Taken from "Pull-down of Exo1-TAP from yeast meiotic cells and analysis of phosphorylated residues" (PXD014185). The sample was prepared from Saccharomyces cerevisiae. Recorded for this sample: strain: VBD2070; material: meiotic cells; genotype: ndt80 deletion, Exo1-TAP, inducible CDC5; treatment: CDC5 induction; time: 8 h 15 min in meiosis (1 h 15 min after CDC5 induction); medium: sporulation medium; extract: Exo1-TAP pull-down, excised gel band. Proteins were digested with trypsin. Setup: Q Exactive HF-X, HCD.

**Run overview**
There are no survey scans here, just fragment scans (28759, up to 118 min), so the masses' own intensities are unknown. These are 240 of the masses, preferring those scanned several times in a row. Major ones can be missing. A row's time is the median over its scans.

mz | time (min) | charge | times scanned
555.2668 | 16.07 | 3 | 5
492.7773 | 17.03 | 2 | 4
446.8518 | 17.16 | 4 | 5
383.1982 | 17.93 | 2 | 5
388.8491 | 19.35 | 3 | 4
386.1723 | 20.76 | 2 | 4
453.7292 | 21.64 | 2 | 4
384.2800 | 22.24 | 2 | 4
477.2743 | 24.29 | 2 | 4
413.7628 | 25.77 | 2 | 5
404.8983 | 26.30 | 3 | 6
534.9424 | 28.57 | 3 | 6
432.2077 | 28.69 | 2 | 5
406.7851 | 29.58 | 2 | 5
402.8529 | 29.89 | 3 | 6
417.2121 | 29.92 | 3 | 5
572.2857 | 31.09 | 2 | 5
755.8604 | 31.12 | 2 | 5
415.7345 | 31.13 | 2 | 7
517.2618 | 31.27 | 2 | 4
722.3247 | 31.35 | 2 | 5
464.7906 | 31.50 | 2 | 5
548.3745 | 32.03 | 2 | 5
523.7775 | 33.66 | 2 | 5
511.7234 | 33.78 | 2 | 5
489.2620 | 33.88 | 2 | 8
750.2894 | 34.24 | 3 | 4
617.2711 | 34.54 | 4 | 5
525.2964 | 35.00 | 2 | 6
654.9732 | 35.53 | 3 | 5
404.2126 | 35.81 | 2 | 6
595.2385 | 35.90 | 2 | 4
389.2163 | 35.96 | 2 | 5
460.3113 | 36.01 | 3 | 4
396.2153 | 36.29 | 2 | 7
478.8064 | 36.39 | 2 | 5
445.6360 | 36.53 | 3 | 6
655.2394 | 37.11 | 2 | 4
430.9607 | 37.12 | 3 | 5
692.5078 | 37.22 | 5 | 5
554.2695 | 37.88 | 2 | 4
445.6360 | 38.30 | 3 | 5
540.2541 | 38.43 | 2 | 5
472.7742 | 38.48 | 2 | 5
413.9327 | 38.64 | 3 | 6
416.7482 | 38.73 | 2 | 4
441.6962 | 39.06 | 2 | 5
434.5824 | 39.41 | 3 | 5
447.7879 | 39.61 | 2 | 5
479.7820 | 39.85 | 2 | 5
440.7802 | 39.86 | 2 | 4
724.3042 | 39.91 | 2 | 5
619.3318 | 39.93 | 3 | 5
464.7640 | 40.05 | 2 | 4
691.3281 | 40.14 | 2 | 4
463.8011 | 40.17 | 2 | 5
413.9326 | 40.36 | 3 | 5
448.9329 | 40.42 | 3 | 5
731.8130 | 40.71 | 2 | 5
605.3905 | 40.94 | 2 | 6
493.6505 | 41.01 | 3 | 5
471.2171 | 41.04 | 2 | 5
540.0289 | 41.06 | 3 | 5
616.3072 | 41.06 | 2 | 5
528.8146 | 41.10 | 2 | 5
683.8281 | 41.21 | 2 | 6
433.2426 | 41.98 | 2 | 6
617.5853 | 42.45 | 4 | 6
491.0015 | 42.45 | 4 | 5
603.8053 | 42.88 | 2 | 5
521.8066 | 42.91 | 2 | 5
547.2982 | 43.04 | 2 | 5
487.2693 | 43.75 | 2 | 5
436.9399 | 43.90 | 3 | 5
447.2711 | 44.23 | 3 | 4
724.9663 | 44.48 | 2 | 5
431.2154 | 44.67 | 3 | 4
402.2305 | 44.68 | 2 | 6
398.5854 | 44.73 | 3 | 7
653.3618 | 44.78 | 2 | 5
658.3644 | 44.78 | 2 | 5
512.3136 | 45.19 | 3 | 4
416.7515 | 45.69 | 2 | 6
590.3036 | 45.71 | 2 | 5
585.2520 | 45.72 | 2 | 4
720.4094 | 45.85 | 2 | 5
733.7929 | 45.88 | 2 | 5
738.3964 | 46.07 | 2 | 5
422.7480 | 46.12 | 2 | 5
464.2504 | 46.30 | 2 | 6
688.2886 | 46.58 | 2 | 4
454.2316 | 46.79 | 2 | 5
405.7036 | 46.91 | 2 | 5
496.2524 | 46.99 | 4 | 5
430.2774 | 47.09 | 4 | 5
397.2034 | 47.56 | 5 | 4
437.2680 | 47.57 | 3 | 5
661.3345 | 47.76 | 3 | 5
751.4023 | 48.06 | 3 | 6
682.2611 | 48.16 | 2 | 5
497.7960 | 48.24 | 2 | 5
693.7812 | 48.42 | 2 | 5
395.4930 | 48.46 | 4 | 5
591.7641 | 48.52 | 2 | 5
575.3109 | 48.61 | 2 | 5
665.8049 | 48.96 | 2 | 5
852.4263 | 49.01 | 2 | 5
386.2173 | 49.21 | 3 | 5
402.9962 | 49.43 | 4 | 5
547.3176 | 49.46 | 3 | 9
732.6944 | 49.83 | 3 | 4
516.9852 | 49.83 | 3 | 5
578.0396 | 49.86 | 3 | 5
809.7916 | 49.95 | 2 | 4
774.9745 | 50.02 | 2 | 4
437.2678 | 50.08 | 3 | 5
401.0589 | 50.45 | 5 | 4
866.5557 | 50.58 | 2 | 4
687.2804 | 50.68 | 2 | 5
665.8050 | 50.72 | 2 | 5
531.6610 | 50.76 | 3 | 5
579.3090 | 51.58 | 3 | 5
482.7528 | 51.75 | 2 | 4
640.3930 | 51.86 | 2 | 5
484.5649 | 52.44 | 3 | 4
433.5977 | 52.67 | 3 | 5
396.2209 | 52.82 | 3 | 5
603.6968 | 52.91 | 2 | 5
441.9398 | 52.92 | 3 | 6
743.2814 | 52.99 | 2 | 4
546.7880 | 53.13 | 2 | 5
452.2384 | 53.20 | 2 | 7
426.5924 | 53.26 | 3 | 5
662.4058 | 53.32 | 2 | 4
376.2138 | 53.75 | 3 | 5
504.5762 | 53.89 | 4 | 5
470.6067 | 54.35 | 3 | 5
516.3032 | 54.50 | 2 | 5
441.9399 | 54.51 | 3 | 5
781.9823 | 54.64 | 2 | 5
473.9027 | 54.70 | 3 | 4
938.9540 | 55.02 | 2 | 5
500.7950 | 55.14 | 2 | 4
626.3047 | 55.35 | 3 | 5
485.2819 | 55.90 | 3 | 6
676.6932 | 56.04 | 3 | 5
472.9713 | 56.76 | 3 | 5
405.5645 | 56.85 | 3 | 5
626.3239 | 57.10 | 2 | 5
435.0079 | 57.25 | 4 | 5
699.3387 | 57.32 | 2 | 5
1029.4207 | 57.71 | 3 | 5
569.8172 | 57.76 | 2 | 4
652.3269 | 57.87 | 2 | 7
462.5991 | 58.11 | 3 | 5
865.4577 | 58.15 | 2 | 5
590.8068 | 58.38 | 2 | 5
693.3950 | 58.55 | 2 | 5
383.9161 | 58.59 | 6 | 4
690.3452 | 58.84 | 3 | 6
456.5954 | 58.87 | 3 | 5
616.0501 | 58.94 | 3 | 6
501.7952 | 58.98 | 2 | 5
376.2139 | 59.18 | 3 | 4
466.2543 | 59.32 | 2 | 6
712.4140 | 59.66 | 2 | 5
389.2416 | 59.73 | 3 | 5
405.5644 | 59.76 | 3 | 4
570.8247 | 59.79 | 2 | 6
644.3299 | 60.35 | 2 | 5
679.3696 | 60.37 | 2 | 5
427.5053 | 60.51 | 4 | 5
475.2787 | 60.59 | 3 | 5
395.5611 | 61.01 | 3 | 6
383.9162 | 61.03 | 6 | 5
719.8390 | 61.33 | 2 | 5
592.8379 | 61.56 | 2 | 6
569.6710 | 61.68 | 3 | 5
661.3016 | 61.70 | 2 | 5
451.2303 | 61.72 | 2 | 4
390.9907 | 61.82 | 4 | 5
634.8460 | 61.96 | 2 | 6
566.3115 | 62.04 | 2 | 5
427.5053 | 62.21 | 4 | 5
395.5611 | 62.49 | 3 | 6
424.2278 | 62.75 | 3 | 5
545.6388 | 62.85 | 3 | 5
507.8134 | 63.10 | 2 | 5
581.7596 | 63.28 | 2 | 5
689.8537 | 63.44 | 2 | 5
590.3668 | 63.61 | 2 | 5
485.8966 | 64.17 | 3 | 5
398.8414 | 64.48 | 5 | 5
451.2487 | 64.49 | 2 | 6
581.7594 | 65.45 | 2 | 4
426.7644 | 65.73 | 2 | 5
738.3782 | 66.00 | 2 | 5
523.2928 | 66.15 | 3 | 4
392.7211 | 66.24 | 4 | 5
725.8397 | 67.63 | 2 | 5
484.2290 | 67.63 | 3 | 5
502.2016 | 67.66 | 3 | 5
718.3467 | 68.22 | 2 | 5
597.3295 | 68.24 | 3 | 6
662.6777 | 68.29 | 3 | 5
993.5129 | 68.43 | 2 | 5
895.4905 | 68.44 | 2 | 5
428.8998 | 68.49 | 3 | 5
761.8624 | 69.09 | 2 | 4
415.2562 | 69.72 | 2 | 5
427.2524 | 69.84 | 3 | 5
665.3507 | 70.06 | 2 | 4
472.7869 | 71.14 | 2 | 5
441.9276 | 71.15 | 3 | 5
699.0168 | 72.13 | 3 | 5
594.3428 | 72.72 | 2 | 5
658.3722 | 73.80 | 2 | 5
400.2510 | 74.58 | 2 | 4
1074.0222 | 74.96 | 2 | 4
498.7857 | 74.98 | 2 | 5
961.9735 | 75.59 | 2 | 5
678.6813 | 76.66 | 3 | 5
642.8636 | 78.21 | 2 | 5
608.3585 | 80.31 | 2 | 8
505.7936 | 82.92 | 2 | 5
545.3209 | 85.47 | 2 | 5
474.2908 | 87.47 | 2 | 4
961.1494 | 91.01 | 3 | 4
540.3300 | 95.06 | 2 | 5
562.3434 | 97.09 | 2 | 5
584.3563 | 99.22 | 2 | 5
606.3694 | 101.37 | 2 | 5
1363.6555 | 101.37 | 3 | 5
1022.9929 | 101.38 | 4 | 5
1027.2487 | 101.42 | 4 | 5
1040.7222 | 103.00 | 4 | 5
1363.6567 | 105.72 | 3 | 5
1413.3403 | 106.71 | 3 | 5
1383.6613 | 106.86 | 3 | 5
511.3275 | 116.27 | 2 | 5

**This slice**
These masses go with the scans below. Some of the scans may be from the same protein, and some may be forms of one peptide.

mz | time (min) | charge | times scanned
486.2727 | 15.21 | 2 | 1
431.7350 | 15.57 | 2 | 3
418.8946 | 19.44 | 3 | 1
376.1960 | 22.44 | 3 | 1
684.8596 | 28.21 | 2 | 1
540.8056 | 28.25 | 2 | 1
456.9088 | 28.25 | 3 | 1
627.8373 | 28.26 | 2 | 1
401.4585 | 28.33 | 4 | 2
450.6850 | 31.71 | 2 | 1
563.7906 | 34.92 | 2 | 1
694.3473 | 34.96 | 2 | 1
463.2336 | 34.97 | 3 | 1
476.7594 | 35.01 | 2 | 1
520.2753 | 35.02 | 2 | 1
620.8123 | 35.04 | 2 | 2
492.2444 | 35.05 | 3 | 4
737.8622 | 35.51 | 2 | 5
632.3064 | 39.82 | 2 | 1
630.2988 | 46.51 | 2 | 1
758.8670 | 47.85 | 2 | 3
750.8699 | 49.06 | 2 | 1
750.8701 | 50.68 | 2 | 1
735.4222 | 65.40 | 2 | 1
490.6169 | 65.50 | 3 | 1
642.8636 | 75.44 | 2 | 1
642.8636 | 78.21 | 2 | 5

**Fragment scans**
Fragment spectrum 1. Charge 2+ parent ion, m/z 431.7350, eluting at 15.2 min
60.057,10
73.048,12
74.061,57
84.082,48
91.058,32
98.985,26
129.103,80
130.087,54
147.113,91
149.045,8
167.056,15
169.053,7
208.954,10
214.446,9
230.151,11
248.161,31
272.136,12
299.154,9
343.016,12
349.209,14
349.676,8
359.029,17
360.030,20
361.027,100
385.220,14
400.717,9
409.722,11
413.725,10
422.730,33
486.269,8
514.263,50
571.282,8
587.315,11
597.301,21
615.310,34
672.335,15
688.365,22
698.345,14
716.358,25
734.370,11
Peak identities:
ion	m/z
immonium T	74.06
immonium K-NH3	84.08
y(1)-H2O	129.10
y(1)-NH3	130.09
y(1)	147.11
y(2)-H2O	230.15
y(2)	248.16
b(2)	272.14
b(5)-H2O(2+)	299.15
y(3)	349.21
b(6)-H2O(2+)	349.68
b(3)	385.22
prec-H2O(2+)	422.73
a(4)	486.27
b(4)	514.26
a(5)	587.32
b(5)-H2O	597.30
b(5)	615.31
a(6)	688.37
b(6)-H2O	698.35
b(6)	716.36
Rank 1: RDIETTK
Certainty: secure

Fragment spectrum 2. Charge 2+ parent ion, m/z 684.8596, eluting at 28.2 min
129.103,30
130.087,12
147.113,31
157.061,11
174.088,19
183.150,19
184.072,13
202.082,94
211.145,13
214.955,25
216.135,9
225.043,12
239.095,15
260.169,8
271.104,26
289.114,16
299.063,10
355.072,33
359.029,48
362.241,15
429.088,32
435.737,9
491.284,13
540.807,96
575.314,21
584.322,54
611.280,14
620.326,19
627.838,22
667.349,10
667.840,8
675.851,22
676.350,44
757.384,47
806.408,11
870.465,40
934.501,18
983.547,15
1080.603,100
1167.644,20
Peak identities:
ion	m/z
y(1)-H2O	129.10
y(1)-NH3	130.09
y(1)	147.11
a(2)	174.09
PI-CO internal	183.15
b(2)-H2O	184.07
b(2)	202.08
PI internal	211.15
SK internal	216.14
b(3)-H2O	271.10
b(3)	289.11
y(3)	362.24
y(7)(2+)	435.74
y(4)	491.28
y(9)(2+)	540.81
y(10)-H2O(2+)	575.31
y(10)(2+)	584.32
y(5)	620.33
y(11)(2+)	627.84
prec-H2O(2+)	675.85
prec-NH3(2+)	676.35
y(6)	757.38
y(7)	870.47
y(8)	983.55
y(9)	1080.60
y(10)	1167.64
Rank 1: NSSPILHEESKK
Certainty: secure

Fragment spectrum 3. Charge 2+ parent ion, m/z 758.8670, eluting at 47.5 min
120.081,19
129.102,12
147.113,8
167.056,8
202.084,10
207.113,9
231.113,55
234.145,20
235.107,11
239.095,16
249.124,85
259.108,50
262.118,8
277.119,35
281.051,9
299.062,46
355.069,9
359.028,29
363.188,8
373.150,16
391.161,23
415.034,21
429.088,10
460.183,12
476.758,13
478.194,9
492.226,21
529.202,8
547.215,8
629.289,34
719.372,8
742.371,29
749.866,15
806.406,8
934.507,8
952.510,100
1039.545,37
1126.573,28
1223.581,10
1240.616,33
Peak identities:
ion	m/z
immonium F	120.08
y(1)-H2O	129.10
y(1)	147.11
NS internal	202.08
y(2)	234.15
a(2)	249.12
b(2)-H2O	259.11
FN internal	262.12
b(2)	277.12
y(3)	363.19
b(3)-H2O	373.15
b(3)	391.16
b(4)-H2O	460.18
y(8)(2+)	476.76
b(4)	478.19
y(4)	492.23
b(5)-H2O	547.22
y(5)	629.29
PILHEE internal	719.37
y(6)	742.37
prec-H2O(2+)	749.87
y(8)-H2O	934.51
y(8)	952.51
y(9)	1039.55
y(10)	1126.57
y(11)-NH3	1223.58
y(11)	1240.62
Rank 1: (+42.01)-SFNSSPILHEESK
Certainty: probable

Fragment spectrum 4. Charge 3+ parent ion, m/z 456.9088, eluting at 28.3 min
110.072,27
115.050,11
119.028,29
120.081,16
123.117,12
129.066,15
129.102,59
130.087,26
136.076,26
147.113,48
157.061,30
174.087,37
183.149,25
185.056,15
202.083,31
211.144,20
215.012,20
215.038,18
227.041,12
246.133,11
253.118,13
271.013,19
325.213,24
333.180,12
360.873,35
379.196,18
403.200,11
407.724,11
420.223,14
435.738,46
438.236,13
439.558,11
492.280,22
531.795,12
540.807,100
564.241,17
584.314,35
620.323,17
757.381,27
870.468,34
Same neutral mass as scan 2, at another charge and at about the same time. Shared peaks include scan 2's b(2), y(1), y(5), y(6), y(7), y(7)(2+) and y(9)(2+).
Peak identities:
ion	m/z
immonium H	110.07
y(1)-H2O	129.10
y(1)-NH3	130.09
y(1)	147.11
a(2)	174.09
PI-CO internal	183.15
b(2)-NH3	185.06
b(2)	202.08
PI internal	211.14
y(9)(3+)	360.87
y(6)(2+)	379.20
y(7)(2+)	435.74
y(8)(2+)	492.28
y(9)-H2O(2+)	531.80
y(9)(2+)	540.81
y(5)	620.32
y(6)	757.38
y(7)	870.47
Rank 1: NSSPILHEESKK
Certainty: secure

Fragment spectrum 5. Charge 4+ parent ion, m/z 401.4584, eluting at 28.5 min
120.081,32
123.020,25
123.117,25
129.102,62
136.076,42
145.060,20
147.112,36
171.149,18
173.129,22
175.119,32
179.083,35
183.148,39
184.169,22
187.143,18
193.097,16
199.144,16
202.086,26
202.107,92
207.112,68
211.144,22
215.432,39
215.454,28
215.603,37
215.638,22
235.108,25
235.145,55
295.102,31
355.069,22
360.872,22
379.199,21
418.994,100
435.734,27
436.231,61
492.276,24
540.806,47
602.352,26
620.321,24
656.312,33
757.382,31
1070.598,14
Against scan 2, this peptide measures about 234.10 Da heavier. Recurring here: scan 2's y(1), y(5), y(6), y(7)(2+) and y(9)(2+).
Peak identities:
ion	m/z
immonium F	120.08
y(1)-H2O	129.10
y(1)	147.11
a(2)	207.11
b(2)	235.11
y(9)(3+)	360.87
y(6)(2+)	379.20
y(7)(2+)	435.73
y(8)(2+)	492.28
y(9)(2+)	540.81
y(5)	620.32
y(6)	757.38
Rank 1: SFNSSPILHEESKK
Certainty: secure

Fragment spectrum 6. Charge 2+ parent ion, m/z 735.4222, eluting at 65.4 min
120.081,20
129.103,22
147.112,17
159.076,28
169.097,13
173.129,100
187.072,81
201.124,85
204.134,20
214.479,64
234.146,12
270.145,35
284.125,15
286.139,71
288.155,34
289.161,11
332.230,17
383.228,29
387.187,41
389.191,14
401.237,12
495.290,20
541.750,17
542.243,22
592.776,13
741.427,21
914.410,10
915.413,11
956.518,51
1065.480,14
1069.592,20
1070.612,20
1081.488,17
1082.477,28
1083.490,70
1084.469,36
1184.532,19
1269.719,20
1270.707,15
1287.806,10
Peak identities:
ion	m/z
immonium F	120.08
y(1)-H2O	129.10
y(1)	147.11
a(2)	173.13
b(2)	201.12
y(2)	204.13
b(3)-H2O	270.15
b(3)	288.16
y(3)	332.23
b(4)-H2O	383.23
b(4)	401.24
y(4)	495.29
y(6)	741.43
y(8)	956.52
y(9)	1069.59
y(11)	1269.72
Rank 1: SISLLSQFVYKGK
Certainty: secure

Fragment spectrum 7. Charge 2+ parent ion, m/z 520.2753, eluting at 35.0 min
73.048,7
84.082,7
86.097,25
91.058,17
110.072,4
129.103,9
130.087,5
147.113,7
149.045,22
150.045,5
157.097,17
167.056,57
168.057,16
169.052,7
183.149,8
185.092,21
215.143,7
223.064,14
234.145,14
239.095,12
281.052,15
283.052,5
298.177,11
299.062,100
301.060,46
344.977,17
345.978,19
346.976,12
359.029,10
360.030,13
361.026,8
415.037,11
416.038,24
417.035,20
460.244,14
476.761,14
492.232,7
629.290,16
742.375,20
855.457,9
Against scan 3, this peptide measures about 477.18 Da lighter. Recurring here: that scan's y(1), y(2), y(4), y(5), y(6) and y(8)(2+).
Peak identities:
ion	m/z
immonium K-NH3	84.08
immonium L/I	86.10
immonium H	110.07
y(1)-H2O	129.10
y(1)-NH3	130.09
y(1)	147.11
a(2)	157.10
b(2)	185.09
y(2)	234.15
b(3)	298.18
y(8)(2+)	476.76
y(4)	492.23
y(5)	629.29
y(6)	742.38
y(7)	855.46
Rank 1: SPILHEESK
Certainty: secure

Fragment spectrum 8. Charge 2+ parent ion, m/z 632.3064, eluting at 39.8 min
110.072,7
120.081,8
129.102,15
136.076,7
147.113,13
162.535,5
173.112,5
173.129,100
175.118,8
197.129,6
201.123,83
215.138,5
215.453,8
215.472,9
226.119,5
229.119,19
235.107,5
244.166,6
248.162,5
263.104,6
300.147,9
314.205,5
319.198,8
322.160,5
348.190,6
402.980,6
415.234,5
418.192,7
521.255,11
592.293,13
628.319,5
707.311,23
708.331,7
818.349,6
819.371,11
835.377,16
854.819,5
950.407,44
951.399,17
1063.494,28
Peak identities:
ion	m/z
y(1)-H2O	129.10
y(1)	147.11
a(2)	173.13
b(2)	201.12
LD internal	229.12
y(2)	248.16
b(3)	314.21
y(3)	319.20
y(8)(2+)	418.19
y(5)	521.26
y(6)	592.29
y(7)	707.31
y(8)-NH3	818.35
y(8)	835.38
y(9)	950.41
y(10)	1063.49
Rank 1: SLLDQDASDATK
Certainty: secure

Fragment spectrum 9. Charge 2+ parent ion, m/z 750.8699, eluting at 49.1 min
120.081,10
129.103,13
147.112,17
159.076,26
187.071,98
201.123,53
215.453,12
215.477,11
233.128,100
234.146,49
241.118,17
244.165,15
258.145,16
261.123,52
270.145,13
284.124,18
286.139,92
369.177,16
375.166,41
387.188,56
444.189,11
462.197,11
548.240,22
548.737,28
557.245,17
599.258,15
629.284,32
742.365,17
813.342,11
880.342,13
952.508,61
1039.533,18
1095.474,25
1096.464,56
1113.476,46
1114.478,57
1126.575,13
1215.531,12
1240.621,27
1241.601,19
Against scan 3, the neutral mass is about 15.99 Da lighter. The peaks in common include that scan's y(1), y(2), y(5), y(6), y(8), y(9), y(10) and y(11). Moved by the same mass: that scan's b(2) to 261.12, b(3) to 375.17, b(4) to 462.20.
Peak identities:
ion	m/z
immonium F	120.08
y(1)-H2O	129.10
y(1)	147.11
a(2)	233.13
y(2)	234.15
b(2)	261.12
b(3)	375.17
b(4)-H2O	444.19
b(4)	462.20
y(5)	629.28
y(6)	742.37
y(8)	952.51
y(9)	1039.53
y(10)	1126.58
y(11)	1240.62
Rank 1: (+26.02)-SFNSSPILHEESK
Certainty: favoured

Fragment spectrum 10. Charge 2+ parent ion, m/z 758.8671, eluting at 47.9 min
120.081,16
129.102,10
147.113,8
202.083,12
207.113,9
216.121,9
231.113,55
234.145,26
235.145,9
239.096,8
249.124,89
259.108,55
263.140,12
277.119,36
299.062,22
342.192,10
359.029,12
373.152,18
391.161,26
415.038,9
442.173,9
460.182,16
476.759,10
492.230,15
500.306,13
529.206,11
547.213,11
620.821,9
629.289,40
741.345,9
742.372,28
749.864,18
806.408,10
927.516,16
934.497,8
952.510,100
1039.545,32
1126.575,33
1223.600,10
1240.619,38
The same precursor as scan 3 and at about the same time. Recurring here: that scan's y(4), y(5), y(6), y(8), y(8)(2+), y(9), y(10) and y(11).
Peak identities:
ion	m/z
immonium F	120.08
y(1)-H2O	129.10
y(1)	147.11
NS internal	202.08
y(2)	234.15
a(2)	249.12
b(2)-H2O	259.11
b(2)	277.12
b(3)-H2O	373.15
b(3)	391.16
b(4)-H2O	460.18
y(8)(2+)	476.76
y(4)	492.23
b(5)-H2O	547.21
y(5)	629.29
y(6)	742.37
prec-H2O(2+)	749.86
y(8)-H2O	934.50
y(8)	952.51
y(9)	1039.55
y(10)	1126.58
y(11)-NH3	1223.60
y(11)	1240.62
Rank 1: (+42.01)-SFNSSPILHEESK
Certainty: favoured

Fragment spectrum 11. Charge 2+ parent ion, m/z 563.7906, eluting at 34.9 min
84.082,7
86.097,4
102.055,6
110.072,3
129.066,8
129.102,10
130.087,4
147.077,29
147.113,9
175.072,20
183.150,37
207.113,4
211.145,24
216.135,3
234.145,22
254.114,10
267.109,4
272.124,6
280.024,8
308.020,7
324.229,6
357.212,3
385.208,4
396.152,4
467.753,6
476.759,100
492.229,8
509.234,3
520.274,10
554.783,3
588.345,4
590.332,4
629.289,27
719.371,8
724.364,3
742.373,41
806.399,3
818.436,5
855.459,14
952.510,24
Relative to scan 7, the neutral mass is about 87.03 Da heavier. The peaks in common include that scan's y(1), y(2), y(4), y(5), y(6), y(7) and y(8)(2+). Moved by the same mass: scan 7's b(2) to 272.12 (b(3) here), b(3) to 385.21 (b(4) here).
Peak identities:
ion	m/z
immonium K-NH3	84.08
immonium L/I	86.10
immonium E	102.06
immonium H	110.07
y(1)-H2O	129.10
y(1)-NH3	130.09
a(2)	147.08
y(1)	147.11
b(2)	175.07
PI-CO internal	183.15
PI internal	211.15
y(2)-H2O	216.14
y(2)	234.15
b(3)-H2O	254.11
HE internal	267.11
b(3)	272.12
PIL internal	324.23
a(4)	357.21
b(4)	385.21
HEE internal	396.15
y(8)-H2O(2+)	467.75
y(8)(2+)	476.76
y(4)	492.23
LHEE internal	509.23
y(9)(2+)	520.27
prec-H2O(2+)	554.78
PILHE internal	590.33
y(5)	629.29
PILHEE internal	719.37
y(6)-H2O	724.36
y(6)	742.37
y(7)	855.46
y(8)	952.51
Rank 1: SSPILHEESK
Certainty: secure

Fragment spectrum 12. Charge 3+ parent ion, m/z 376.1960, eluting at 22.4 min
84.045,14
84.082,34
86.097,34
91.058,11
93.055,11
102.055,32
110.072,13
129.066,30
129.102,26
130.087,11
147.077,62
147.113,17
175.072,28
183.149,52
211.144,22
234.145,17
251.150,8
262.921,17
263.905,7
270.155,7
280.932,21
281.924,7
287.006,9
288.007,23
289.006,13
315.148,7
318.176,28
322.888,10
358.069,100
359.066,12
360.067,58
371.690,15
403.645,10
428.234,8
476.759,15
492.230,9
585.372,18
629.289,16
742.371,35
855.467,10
Same neutral mass as scan 11, at another charge, but 12 min earlier. Recurring here: that scan's b(2), y(1), y(2), y(4), y(5), y(6) and y(8)(2+).
Peak identities:
ion	m/z
immonium E-H2O	84.05
immonium K-NH3	84.08
immonium L/I	86.10
immonium E	102.06
immonium H	110.07
y(1)-H2O	129.10
y(1)-NH3	130.09
a(2)	147.08
y(1)	147.11
b(2)	175.07
y(2)	234.15
y(5)(2+)	315.15
b(6)(2+)	318.18
y(6)(2+)	371.69
y(7)(2+)	428.23
y(8)(2+)	476.76
y(4)	492.23
y(5)	629.29
y(6)	742.37
Rank 1: SSPILHEESK
Certainty: secure

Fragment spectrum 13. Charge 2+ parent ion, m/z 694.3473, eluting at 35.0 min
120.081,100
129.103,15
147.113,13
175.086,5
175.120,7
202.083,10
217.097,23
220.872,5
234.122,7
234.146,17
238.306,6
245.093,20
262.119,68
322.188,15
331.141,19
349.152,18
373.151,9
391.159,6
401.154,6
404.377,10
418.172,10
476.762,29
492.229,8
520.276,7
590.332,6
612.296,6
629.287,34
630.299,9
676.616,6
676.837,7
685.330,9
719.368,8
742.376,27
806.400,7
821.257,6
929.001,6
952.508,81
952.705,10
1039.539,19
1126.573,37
Relative to scan 11, this peptide measures about 261.11 Da heavier. Recurring here: scan 11's y(1), y(2), y(4), y(5), y(6), y(8), y(8)(2+) and y(9)(2+).
Peak identities:
ion	m/z
immonium F	120.08
y(1)-H2O	129.10
y(1)	147.11
NS internal	202.08
a(2)	234.12
y(2)	234.15
b(2)-NH3	245.09
b(2)	262.12
b(3)-H2O	331.14
b(3)	349.15
b(4)-H2O	418.17
y(8)(2+)	476.76
y(4)	492.23
y(9)(2+)	520.28
PILHE internal	590.33
b(11)-H2O(2+)	612.30
y(5)	629.29
prec-H2O(2+)	685.33
y(6)	742.38
y(8)	952.51
y(9)	1039.54
y(10)	1126.57
Rank 1: FNSSPILHEESK
Certainty: secure

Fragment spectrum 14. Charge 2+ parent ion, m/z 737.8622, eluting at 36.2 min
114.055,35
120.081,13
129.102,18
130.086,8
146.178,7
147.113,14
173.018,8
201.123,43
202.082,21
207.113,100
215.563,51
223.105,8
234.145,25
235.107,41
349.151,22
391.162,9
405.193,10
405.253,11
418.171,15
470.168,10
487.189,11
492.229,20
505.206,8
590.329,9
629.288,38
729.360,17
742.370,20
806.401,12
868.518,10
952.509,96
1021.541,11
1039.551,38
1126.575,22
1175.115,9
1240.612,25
Compared with scan 3, the neutral mass is about 42.01 Da lighter. Recurring here: scan 3's y(2), y(4), y(5), y(6), y(8), y(9), y(10) and y(11). Shifted by that mass: scan 3's b(2) to 235.11, b(3) to 349.15.
Peak identities:
ion	m/z
immonium F	120.08
y(1)-H2O	129.10
y(1)-NH3	130.09
y(1)	147.11
NS internal	202.08
a(2)	207.11
y(2)	234.15
b(2)	235.11
b(3)	349.15
b(4)-H2O	418.17
y(4)	492.23
b(5)-H2O	505.21
PILHE internal	590.33
y(5)	629.29
y(6)	742.37
y(8)	952.51
y(9)-H2O	1021.54
y(9)	1039.55
y(10)	1126.58
y(11)	1240.61
Rank 1: SFNSSPILHEESK
Certainty: secure

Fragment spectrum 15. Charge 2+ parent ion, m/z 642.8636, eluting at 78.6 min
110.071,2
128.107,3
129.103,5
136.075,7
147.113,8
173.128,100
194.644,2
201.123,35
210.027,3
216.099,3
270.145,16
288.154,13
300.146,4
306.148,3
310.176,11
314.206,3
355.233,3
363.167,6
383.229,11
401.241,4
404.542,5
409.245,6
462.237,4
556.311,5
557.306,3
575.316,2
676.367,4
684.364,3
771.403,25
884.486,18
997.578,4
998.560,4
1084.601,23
Against scan 6, the neutral mass is about 185.12 Da lighter. Recurring here: scan 6's b(2), b(3), b(4) and y(1). Shifted by that mass: that scan's y(4) to 310.18 (y(2) here), y(6) to 556.31 (y(4) here), y(8) to 771.40 (y(6) here), y(9) to 884.49 (y(7) here), y(11) to 1084.60 (y(9) here).
Peak identities:
ion	m/z
y(1)-H2O	129.10
immonium Y	136.08
y(1)	147.11
a(2)	173.13
b(2)	201.12
SQ internal	216.10
b(3)-H2O	270.15
b(3)	288.15
y(2)	310.18
ISL internal	314.21
SQF internal	363.17
b(4)-H2O	383.23
b(4)	401.24
y(3)	409.25
SQFV internal	462.24
y(4)	556.31
y(5)	684.36
y(6)	771.40
y(7)	884.49
y(8)	997.58
y(9)	1084.60
Rank 1: SISLLSQFVYK
Certainty: secure

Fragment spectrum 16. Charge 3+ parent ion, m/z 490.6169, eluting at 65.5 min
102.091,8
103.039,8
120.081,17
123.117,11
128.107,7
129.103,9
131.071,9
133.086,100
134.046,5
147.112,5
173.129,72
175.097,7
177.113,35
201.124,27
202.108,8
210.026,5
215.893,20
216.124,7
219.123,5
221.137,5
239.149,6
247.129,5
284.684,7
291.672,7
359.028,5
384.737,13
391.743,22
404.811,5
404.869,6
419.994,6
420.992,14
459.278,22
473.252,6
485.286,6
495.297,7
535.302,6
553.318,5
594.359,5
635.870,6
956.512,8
Same neutral mass as scan 6, at another charge and at about the same time. Shared peaks include that scan's b(2), y(1), y(4) and y(8).
Peak identities:
ion	m/z
immonium F	120.08
y(1)-H2O	129.10
y(1)	147.11
a(2)	173.13
b(2)	201.12
y(4)	495.30
y(9)(2+)	535.30
y(5)	594.36
y(8)	956.51
Rank 1: SISLLSQFVYKGK
Certainty: secure

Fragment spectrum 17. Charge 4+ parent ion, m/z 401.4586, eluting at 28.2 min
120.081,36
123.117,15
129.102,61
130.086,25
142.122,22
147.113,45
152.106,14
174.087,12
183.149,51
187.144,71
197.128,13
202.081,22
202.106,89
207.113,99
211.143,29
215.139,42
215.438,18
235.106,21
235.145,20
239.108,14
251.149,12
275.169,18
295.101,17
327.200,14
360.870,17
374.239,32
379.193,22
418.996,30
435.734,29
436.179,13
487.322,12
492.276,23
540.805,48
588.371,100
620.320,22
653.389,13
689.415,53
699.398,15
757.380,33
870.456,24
The same precursor as scan 5 and at about the same time. Recurring here: scan 5's y(1), y(5), y(6), y(6)(2+), y(7)(2+), y(8)(2+), y(9)(2+) and y(9)(3+).
Peak identities:
ion	m/z
immonium F	120.08
y(1)-H2O	129.10
y(1)-NH3	130.09
y(1)	147.11
a(2)	207.11
b(2)	235.11
y(9)(3+)	360.87
y(6)(2+)	379.19
y(7)(2+)	435.73
b(4)	436.18
y(8)(2+)	492.28
y(9)(2+)	540.81
y(5)	620.32
y(6)	757.38
y(7)	870.46
Rank 1: SFNSSPILHEESKK
Certainty: secure

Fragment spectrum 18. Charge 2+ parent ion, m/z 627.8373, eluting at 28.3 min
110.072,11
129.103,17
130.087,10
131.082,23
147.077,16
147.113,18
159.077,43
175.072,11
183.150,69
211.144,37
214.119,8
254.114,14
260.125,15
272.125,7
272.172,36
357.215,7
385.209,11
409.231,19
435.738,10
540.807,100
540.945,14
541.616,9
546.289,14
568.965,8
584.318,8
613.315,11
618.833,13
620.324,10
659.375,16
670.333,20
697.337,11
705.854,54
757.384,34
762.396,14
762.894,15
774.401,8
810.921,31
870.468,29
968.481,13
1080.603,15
Relative to scan 4, this peptide measures about 114.04 Da lighter. Recurring here: scan 4's y(1), y(5), y(6), y(7), y(7)(2+) and y(9)(2+).
Peak identities:
ion	m/z
immonium H	110.07
y(1)-H2O	129.10
y(1)-NH3	130.09
a(2)	147.08
y(1)	147.11
b(2)	175.07
b(3)-H2O	254.11
b(3)	272.13
a(4)	357.22
b(4)	385.21
y(7)(2+)	435.74
y(9)(2+)	540.81
y(10)(2+)	584.32
prec-H2O(2+)	618.83
y(5)	620.32
y(6)	757.38
y(7)	870.47
y(9)	1080.60
Rank 1: SSPILHEESKK
Certainty: secure

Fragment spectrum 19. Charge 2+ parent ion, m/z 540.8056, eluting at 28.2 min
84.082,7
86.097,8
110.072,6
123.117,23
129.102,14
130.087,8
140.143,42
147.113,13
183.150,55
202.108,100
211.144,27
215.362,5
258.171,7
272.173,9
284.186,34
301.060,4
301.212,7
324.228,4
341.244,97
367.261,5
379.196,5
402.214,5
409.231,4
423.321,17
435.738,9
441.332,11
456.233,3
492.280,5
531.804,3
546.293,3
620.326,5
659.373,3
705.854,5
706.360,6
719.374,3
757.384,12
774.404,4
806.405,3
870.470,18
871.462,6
Against scan 18, the neutral mass is about 174.06 Da lighter. The peaks in common include that scan's y(1), y(5), y(6), y(7) and y(7)(2+). Moved by the same mass: scan 18's b(4) to 211.14 (b(2) here).
Peak identities:
ion	m/z
immonium K-NH3	84.08
immonium L/I	86.10
immonium H	110.07
y(1)-H2O	129.10
y(1)-NH3	130.09
y(1)	147.11
a(2)	183.15
b(2)	211.14
b(3)	324.23
y(6)(2+)	379.20
y(7)(2+)	435.74
y(8)(2+)	492.28
prec-H2O(2+)	531.80
y(5)	620.33
b(6)	719.37
y(6)	757.38
b(7)	806.41
y(7)	870.47
Rank 1: PILHEESKK
Certainty: secure

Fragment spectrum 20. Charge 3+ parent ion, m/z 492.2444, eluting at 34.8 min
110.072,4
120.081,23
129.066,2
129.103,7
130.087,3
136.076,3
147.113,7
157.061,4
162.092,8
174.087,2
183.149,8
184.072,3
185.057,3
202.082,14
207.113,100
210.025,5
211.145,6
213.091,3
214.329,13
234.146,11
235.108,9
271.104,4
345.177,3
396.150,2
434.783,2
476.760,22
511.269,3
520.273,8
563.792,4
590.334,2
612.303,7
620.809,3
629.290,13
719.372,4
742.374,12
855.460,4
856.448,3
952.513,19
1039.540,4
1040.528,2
The same neutral mass as scan 14, at another charge. The peaks in common include scan 14's b(2), y(1), y(2), y(5), y(6), y(8) and y(9).
Peak identities:
ion	m/z
immonium H	110.07
immonium F	120.08
y(1)-H2O	129.10
y(1)-NH3	130.09
y(1)	147.11
NS-CO internal	174.09
PI-CO internal	183.15
NS-H2O internal	184.07
NS internal	202.08
a(2)	207.11
PI internal	211.15
y(2)	234.15
b(2)	235.11
y(3)-H2O	345.18
HEE internal	396.15
y(8)(2+)	476.76
y(9)-H2O(2+)	511.27
y(9)(2+)	520.27
y(10)(2+)	563.79
PILHE internal	590.33
y(11)-NH3(2+)	612.30
y(11)(2+)	620.81
y(5)	629.29
PILHEE internal	719.37
y(6)	742.37
y(7)	855.46
y(8)	952.51
y(9)	1039.54
Rank 1: SFNSSPILHEESK
Certainty: secure

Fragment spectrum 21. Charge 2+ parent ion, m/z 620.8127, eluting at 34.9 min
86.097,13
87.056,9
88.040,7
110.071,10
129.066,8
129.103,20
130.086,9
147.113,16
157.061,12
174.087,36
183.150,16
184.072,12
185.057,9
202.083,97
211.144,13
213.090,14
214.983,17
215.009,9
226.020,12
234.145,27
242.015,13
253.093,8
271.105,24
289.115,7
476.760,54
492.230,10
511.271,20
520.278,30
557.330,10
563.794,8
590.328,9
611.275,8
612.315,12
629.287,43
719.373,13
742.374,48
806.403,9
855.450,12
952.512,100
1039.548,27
Compared with scan 11, the neutral mass is about 114.04 Da heavier. The peaks in common include that scan's y(2), y(4), y(5), y(6), y(7), y(8), y(8)(2+) and y(9)(2+). Shifted by that mass: that scan's b(2) to 289.12 (b(3) here).
Peak identities:
ion	m/z
immonium L/I	86.10
a(1)	87.06
immonium H	110.07
y(1)-H2O	129.10
y(1)-NH3	130.09
y(1)	147.11
a(2)	174.09
PI-CO internal	183.15
b(2)-H2O	184.07
b(2)-NH3	185.06
b(2)	202.08
PI internal	211.14
y(2)	234.15
b(3)-H2O	271.11
b(3)	289.12
y(8)(2+)	476.76
y(4)	492.23
y(9)-H2O(2+)	511.27
y(9)(2+)	520.28
y(10)(2+)	563.79
PILHE internal	590.33
y(5)-H2O	611.28
y(5)	629.29
PILHEE internal	719.37
y(6)	742.37
y(7)	855.45
y(8)	952.51
y(9)	1039.55
Rank 1: NSSPILHEESK
Certainty: secure

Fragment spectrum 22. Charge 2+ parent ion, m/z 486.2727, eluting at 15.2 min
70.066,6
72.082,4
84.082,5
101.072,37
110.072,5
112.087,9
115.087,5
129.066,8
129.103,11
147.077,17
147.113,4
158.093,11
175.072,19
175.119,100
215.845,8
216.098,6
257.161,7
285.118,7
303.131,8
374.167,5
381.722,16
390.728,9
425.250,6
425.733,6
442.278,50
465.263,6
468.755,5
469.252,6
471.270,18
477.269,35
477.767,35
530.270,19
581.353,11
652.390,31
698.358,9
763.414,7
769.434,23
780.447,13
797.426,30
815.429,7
Peak identities:
ion	m/z
immonium P	70.07
immonium V	72.08
immonium Q	101.07
immonium R-NH3	112.09
a(2)	147.08
y(1)-NH3	158.09
b(2)	175.07
y(1)	175.12
SQ internal	216.10
y(2)-NH3	257.16
b(3)-H2O	285.12
b(3)	303.13
b(4)	374.17
y(7)-NH3(2+)	390.73
y(4)-NH3	425.25
y(4)	442.28
prec-H2O(2+)	477.27
prec-H2O(2+) 13C	477.77
b(5)	530.27
y(5)-NH3	581.35
y(6)-NH3	652.39
b(7)	698.36
a(8)	769.43
y(7)-NH3	780.45
b(8)	797.43
Rank 1: SSQARPAVR
Certainty: secure

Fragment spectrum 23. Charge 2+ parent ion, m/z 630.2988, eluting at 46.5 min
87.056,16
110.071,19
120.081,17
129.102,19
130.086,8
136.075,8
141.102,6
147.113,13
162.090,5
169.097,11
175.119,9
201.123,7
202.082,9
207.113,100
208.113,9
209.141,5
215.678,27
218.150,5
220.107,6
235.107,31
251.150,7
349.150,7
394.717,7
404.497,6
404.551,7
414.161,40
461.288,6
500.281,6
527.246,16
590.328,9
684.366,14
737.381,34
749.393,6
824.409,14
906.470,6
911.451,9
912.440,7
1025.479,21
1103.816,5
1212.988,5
Against scan 14, this peptide measures about 215.13 Da lighter. Recurring here: that scan's b(2) and b(3). Moved by the same mass: scan 14's y(5) to 414.16 (y(3) here), y(6) to 527.25 (y(4) here), y(8) to 737.38 (y(6) here), y(9) to 824.41 (y(7) here), y(10) to 911.45 (y(8) here).
Peak identities:
ion	m/z
immonium N	87.06
immonium H	110.07
immonium F	120.08
NS internal	202.08
a(2)	207.11
b(2)	235.11
LH internal	251.15
b(3)	349.15
y(3)	414.16
PILH internal	461.29
y(4)	527.25
PILHE internal	590.33
y(6)	737.38
y(7)	824.41
y(8)	911.45
y(9)	1025.48
Rank 1: SFNSSPILHEE
Certainty: secure

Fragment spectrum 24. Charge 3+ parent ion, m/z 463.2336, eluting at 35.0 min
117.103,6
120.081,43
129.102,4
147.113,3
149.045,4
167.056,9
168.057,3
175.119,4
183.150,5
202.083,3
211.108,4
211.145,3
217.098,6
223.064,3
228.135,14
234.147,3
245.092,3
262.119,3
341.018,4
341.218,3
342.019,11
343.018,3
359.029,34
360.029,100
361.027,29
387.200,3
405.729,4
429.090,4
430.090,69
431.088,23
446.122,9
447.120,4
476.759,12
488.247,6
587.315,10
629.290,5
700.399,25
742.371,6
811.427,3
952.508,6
The same neutral mass as scan 13, in a different charge state and at about the same time. Recurring here: that scan's b(2), y(1), y(2), y(5), y(6), y(8) and y(8)(2+).
Peak identities:
ion	m/z
immonium F	120.08
y(1)-H2O	129.10
y(1)	147.11
y(2)	234.15
b(2)-NH3	245.09
b(2)	262.12
y(8)(2+)	476.76
y(5)	629.29
y(6)	742.37
y(8)	952.51
Rank 1: FNSSPILHEESK
Certainty: probable

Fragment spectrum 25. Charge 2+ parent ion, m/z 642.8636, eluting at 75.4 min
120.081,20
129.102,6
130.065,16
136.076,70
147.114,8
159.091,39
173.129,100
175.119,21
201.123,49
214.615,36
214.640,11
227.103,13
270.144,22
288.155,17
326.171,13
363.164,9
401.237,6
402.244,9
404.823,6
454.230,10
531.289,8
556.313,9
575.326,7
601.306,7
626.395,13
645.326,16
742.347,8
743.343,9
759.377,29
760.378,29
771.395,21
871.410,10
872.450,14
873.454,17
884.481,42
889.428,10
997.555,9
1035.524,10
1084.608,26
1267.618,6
The same precursor as scan 15, but 3 min earlier. Recurring here: scan 15's b(3), b(4), y(1), y(4), y(6), y(7), y(8) and y(9).
Peak identities:
ion	m/z
immonium F	120.08
y(1)-H2O	129.10
immonium Y	136.08
y(1)	147.11
a(2)	173.13
b(2)	201.12
b(3)-H2O	270.14
b(3)	288.16
SQF internal	363.16
b(4)	401.24
y(4)	556.31
y(6)	771.40
y(7)	884.48
y(8)	997.56
y(9)	1084.61
Rank 1: SISLLSQFVYK
Certainty: secure

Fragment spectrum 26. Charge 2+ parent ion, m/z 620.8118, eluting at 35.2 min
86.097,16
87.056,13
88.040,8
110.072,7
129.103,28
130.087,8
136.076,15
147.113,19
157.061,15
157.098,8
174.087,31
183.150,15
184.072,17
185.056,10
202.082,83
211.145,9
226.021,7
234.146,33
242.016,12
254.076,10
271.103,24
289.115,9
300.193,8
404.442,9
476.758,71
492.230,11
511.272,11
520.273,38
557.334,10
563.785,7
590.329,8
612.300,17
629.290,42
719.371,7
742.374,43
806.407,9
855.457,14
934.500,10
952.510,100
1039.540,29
Same precursor as scan 21 and at about the same time. Shared peaks include that scan's y(5), y(6), y(7), y(8), y(8)(2+), y(9), y(9)(2+) and y(10)(2+).
Peak identities:
ion	m/z
immonium L/I	86.10
a(1)	87.06
immonium H	110.07
y(1)-H2O	129.10
y(1)-NH3	130.09
y(1)	147.11
a(2)	174.09
PI-CO internal	183.15
b(2)-H2O	184.07
b(2)-NH3	185.06
b(2)	202.08
PI internal	211.15
y(2)	234.15
b(3)-H2O	271.10
b(3)	289.12
y(8)(2+)	476.76
y(4)	492.23
y(9)-H2O(2+)	511.27
y(9)(2+)	520.27
y(10)(2+)	563.79
PILHE internal	590.33
prec-NH3(2+)	612.30
y(5)	629.29
PILHEE internal	719.37
y(6)	742.37
y(7)	855.46
y(8)-H2O	934.50
y(8)	952.51
y(9)	1039.54
Rank 1: NSSPILHEESK
Certainty: secure

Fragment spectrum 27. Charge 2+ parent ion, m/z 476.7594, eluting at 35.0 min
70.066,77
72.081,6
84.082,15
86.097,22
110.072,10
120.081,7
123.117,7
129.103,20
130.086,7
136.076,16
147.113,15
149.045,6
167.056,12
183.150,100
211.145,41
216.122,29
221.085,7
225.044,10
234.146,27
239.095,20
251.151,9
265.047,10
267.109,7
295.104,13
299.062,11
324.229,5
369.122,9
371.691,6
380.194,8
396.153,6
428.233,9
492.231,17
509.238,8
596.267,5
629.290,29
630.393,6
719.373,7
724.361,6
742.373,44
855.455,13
Compared with scan 7, the neutral mass is about 87.03 Da lighter. Shared peaks include that scan's y(1), y(2), y(4), y(5), y(6) and y(7). Moved by the same mass: scan 7's b(3) to 211.15 (b(2) here).
Peak identities:
ion	m/z
immonium P	70.07
immonium K-NH3	84.08
immonium L/I	86.10
immonium H	110.07
y(1)-H2O	129.10
y(1)-NH3	130.09
y(1)	147.11
a(2)	183.15
b(2)	211.15
y(2)	234.15
LH internal	251.15
HE internal	267.11
b(3)	324.23
y(6)(2+)	371.69
LHE internal	380.19
HEE internal	396.15
y(7)(2+)	428.23
y(4)	492.23
LHEE internal	509.24
y(5)	629.29
b(6)	719.37
y(6)-H2O	724.36
y(6)	742.37
y(7)	855.46
Rank 1: PILHEESK
Certainty: secure

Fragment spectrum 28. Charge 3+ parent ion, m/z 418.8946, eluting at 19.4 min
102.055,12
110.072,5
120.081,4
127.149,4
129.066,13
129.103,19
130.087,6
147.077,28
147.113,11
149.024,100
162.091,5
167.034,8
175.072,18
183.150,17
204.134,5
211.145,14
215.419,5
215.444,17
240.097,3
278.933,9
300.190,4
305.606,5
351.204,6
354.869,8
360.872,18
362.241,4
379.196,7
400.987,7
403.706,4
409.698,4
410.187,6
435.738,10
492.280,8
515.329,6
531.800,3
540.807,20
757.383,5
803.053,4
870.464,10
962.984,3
Same neutral mass as scan 18, at another charge, but 9 min earlier. The peaks in common include that scan's b(2), y(1), y(6), y(7), y(7)(2+) and y(9)(2+).
Peak identities:
ion	m/z
immonium E	102.06
immonium H	110.07
y(1)-H2O	129.10
y(1)-NH3	130.09
a(2)	147.08
y(1)	147.11
b(2)	175.07
y(9)(3+)	360.87
y(3)	362.24
y(6)(2+)	379.20
y(7)(2+)	435.74
y(8)(2+)	492.28
y(9)-H2O(2+)	531.80
y(9)(2+)	540.81
y(6)	757.38
y(7)	870.46
Rank 1: SSPILHEESKK
Certainty: secure

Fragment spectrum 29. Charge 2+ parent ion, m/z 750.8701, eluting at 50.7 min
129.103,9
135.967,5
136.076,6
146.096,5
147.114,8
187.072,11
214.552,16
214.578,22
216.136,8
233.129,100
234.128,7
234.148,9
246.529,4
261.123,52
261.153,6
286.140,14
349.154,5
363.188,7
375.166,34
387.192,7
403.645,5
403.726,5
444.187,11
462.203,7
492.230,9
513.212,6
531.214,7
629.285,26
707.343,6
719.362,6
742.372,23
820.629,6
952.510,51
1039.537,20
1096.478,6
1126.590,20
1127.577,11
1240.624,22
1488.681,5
Relative to scan 20, this peptide measures about 26.01 Da heavier. Recurring here: scan 20's y(1), y(2), y(5), y(6), y(8) and y(9). Shifted by that mass: scan 20's b(2) to 261.12.
Peak identities:
ion	m/z
y(1)-H2O	129.10
y(1)	147.11
y(2)-H2O	216.14
a(2)	233.13
y(2)	234.15
b(2)	261.12
y(3)	363.19
b(3)	375.17
b(4)-H2O	444.19
b(4)	462.20
y(4)	492.23
b(5)-H2O	531.21
y(5)	629.29
y(6)	742.37
y(8)	952.51
y(9)	1039.54
y(10)	1126.59
y(11)	1240.62
Rank 1: (+26.02)-SFNSSPILHEESK
Certainty: favoured

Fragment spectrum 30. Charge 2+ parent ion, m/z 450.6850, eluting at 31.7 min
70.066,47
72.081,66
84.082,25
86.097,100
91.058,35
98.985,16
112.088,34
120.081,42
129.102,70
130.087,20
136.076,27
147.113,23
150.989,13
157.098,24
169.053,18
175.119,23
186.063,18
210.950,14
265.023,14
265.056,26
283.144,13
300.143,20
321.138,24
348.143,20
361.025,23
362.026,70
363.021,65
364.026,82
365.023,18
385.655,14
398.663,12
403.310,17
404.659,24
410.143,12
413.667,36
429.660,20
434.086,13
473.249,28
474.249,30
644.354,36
Peak identities: -
Rank 1: unidentified

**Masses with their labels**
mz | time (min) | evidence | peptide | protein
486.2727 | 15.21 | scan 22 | SSQARPAVR | EXO1
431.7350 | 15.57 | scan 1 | RDIETTK | EXO1
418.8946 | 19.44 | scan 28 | SSPILHEESKK | EXO1
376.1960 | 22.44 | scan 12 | SSPILHEESK | EXO1
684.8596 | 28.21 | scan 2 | NSSPILHEESKK | EXO1
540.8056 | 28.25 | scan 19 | PILHEESKK | EXO1
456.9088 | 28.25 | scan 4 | NSSPILHEESKK | EXO1
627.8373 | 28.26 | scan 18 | SSPILHEESKK | EXO1
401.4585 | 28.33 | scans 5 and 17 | SFNSSPILHEESKK | EXO1
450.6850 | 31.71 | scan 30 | unlabelled | -
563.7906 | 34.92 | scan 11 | SSPILHEESK | EXO1
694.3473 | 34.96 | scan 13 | FNSSPILHEESK | EXO1
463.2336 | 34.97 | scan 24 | FNSSPILHEESK | EXO1
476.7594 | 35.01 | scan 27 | PILHEESK | EXO1
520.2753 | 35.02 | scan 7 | SPILHEESK | EXO1
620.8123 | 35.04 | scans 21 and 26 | NSSPILHEESK | EXO1
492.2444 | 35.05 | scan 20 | SFNSSPILHEESK | EXO1
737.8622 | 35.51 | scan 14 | SFNSSPILHEESK | EXO1
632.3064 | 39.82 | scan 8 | SLLDQDASDATK | YAT1
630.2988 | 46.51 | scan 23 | SFNSSPILHEE | EXO1
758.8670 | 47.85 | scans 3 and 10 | (+42.01)-SFNSSPILHEESK | EXO1
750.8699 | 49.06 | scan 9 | (+26.02)-SFNSSPILHEESK (uncertain) | EXO1, if the peptide is right
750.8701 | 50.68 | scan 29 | (+26.02)-SFNSSPILHEESK (uncertain) | EXO1, if the peptide is right
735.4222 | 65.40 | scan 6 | SISLLSQFVYKGK | EXO1
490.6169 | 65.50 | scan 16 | SISLLSQFVYKGK | EXO1
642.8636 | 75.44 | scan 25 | SISLLSQFVYK | EXO1
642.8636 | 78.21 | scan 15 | SISLLSQFVYK | EXO1

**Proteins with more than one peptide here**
- Scans 1, 2, 3, 4, 5, 6, 7, 11, 12, 13, 14, 15, 16, 17, 18, 19, 20, 21, 22, 23, 24, 25, 26, 27 and 28: 15 peptides of Exodeoxyribonuclease 1 (EXO1, P39875). These scans cover residues 660-702 of its 702 residues. Scans 9, 10 and 29 may belong here too.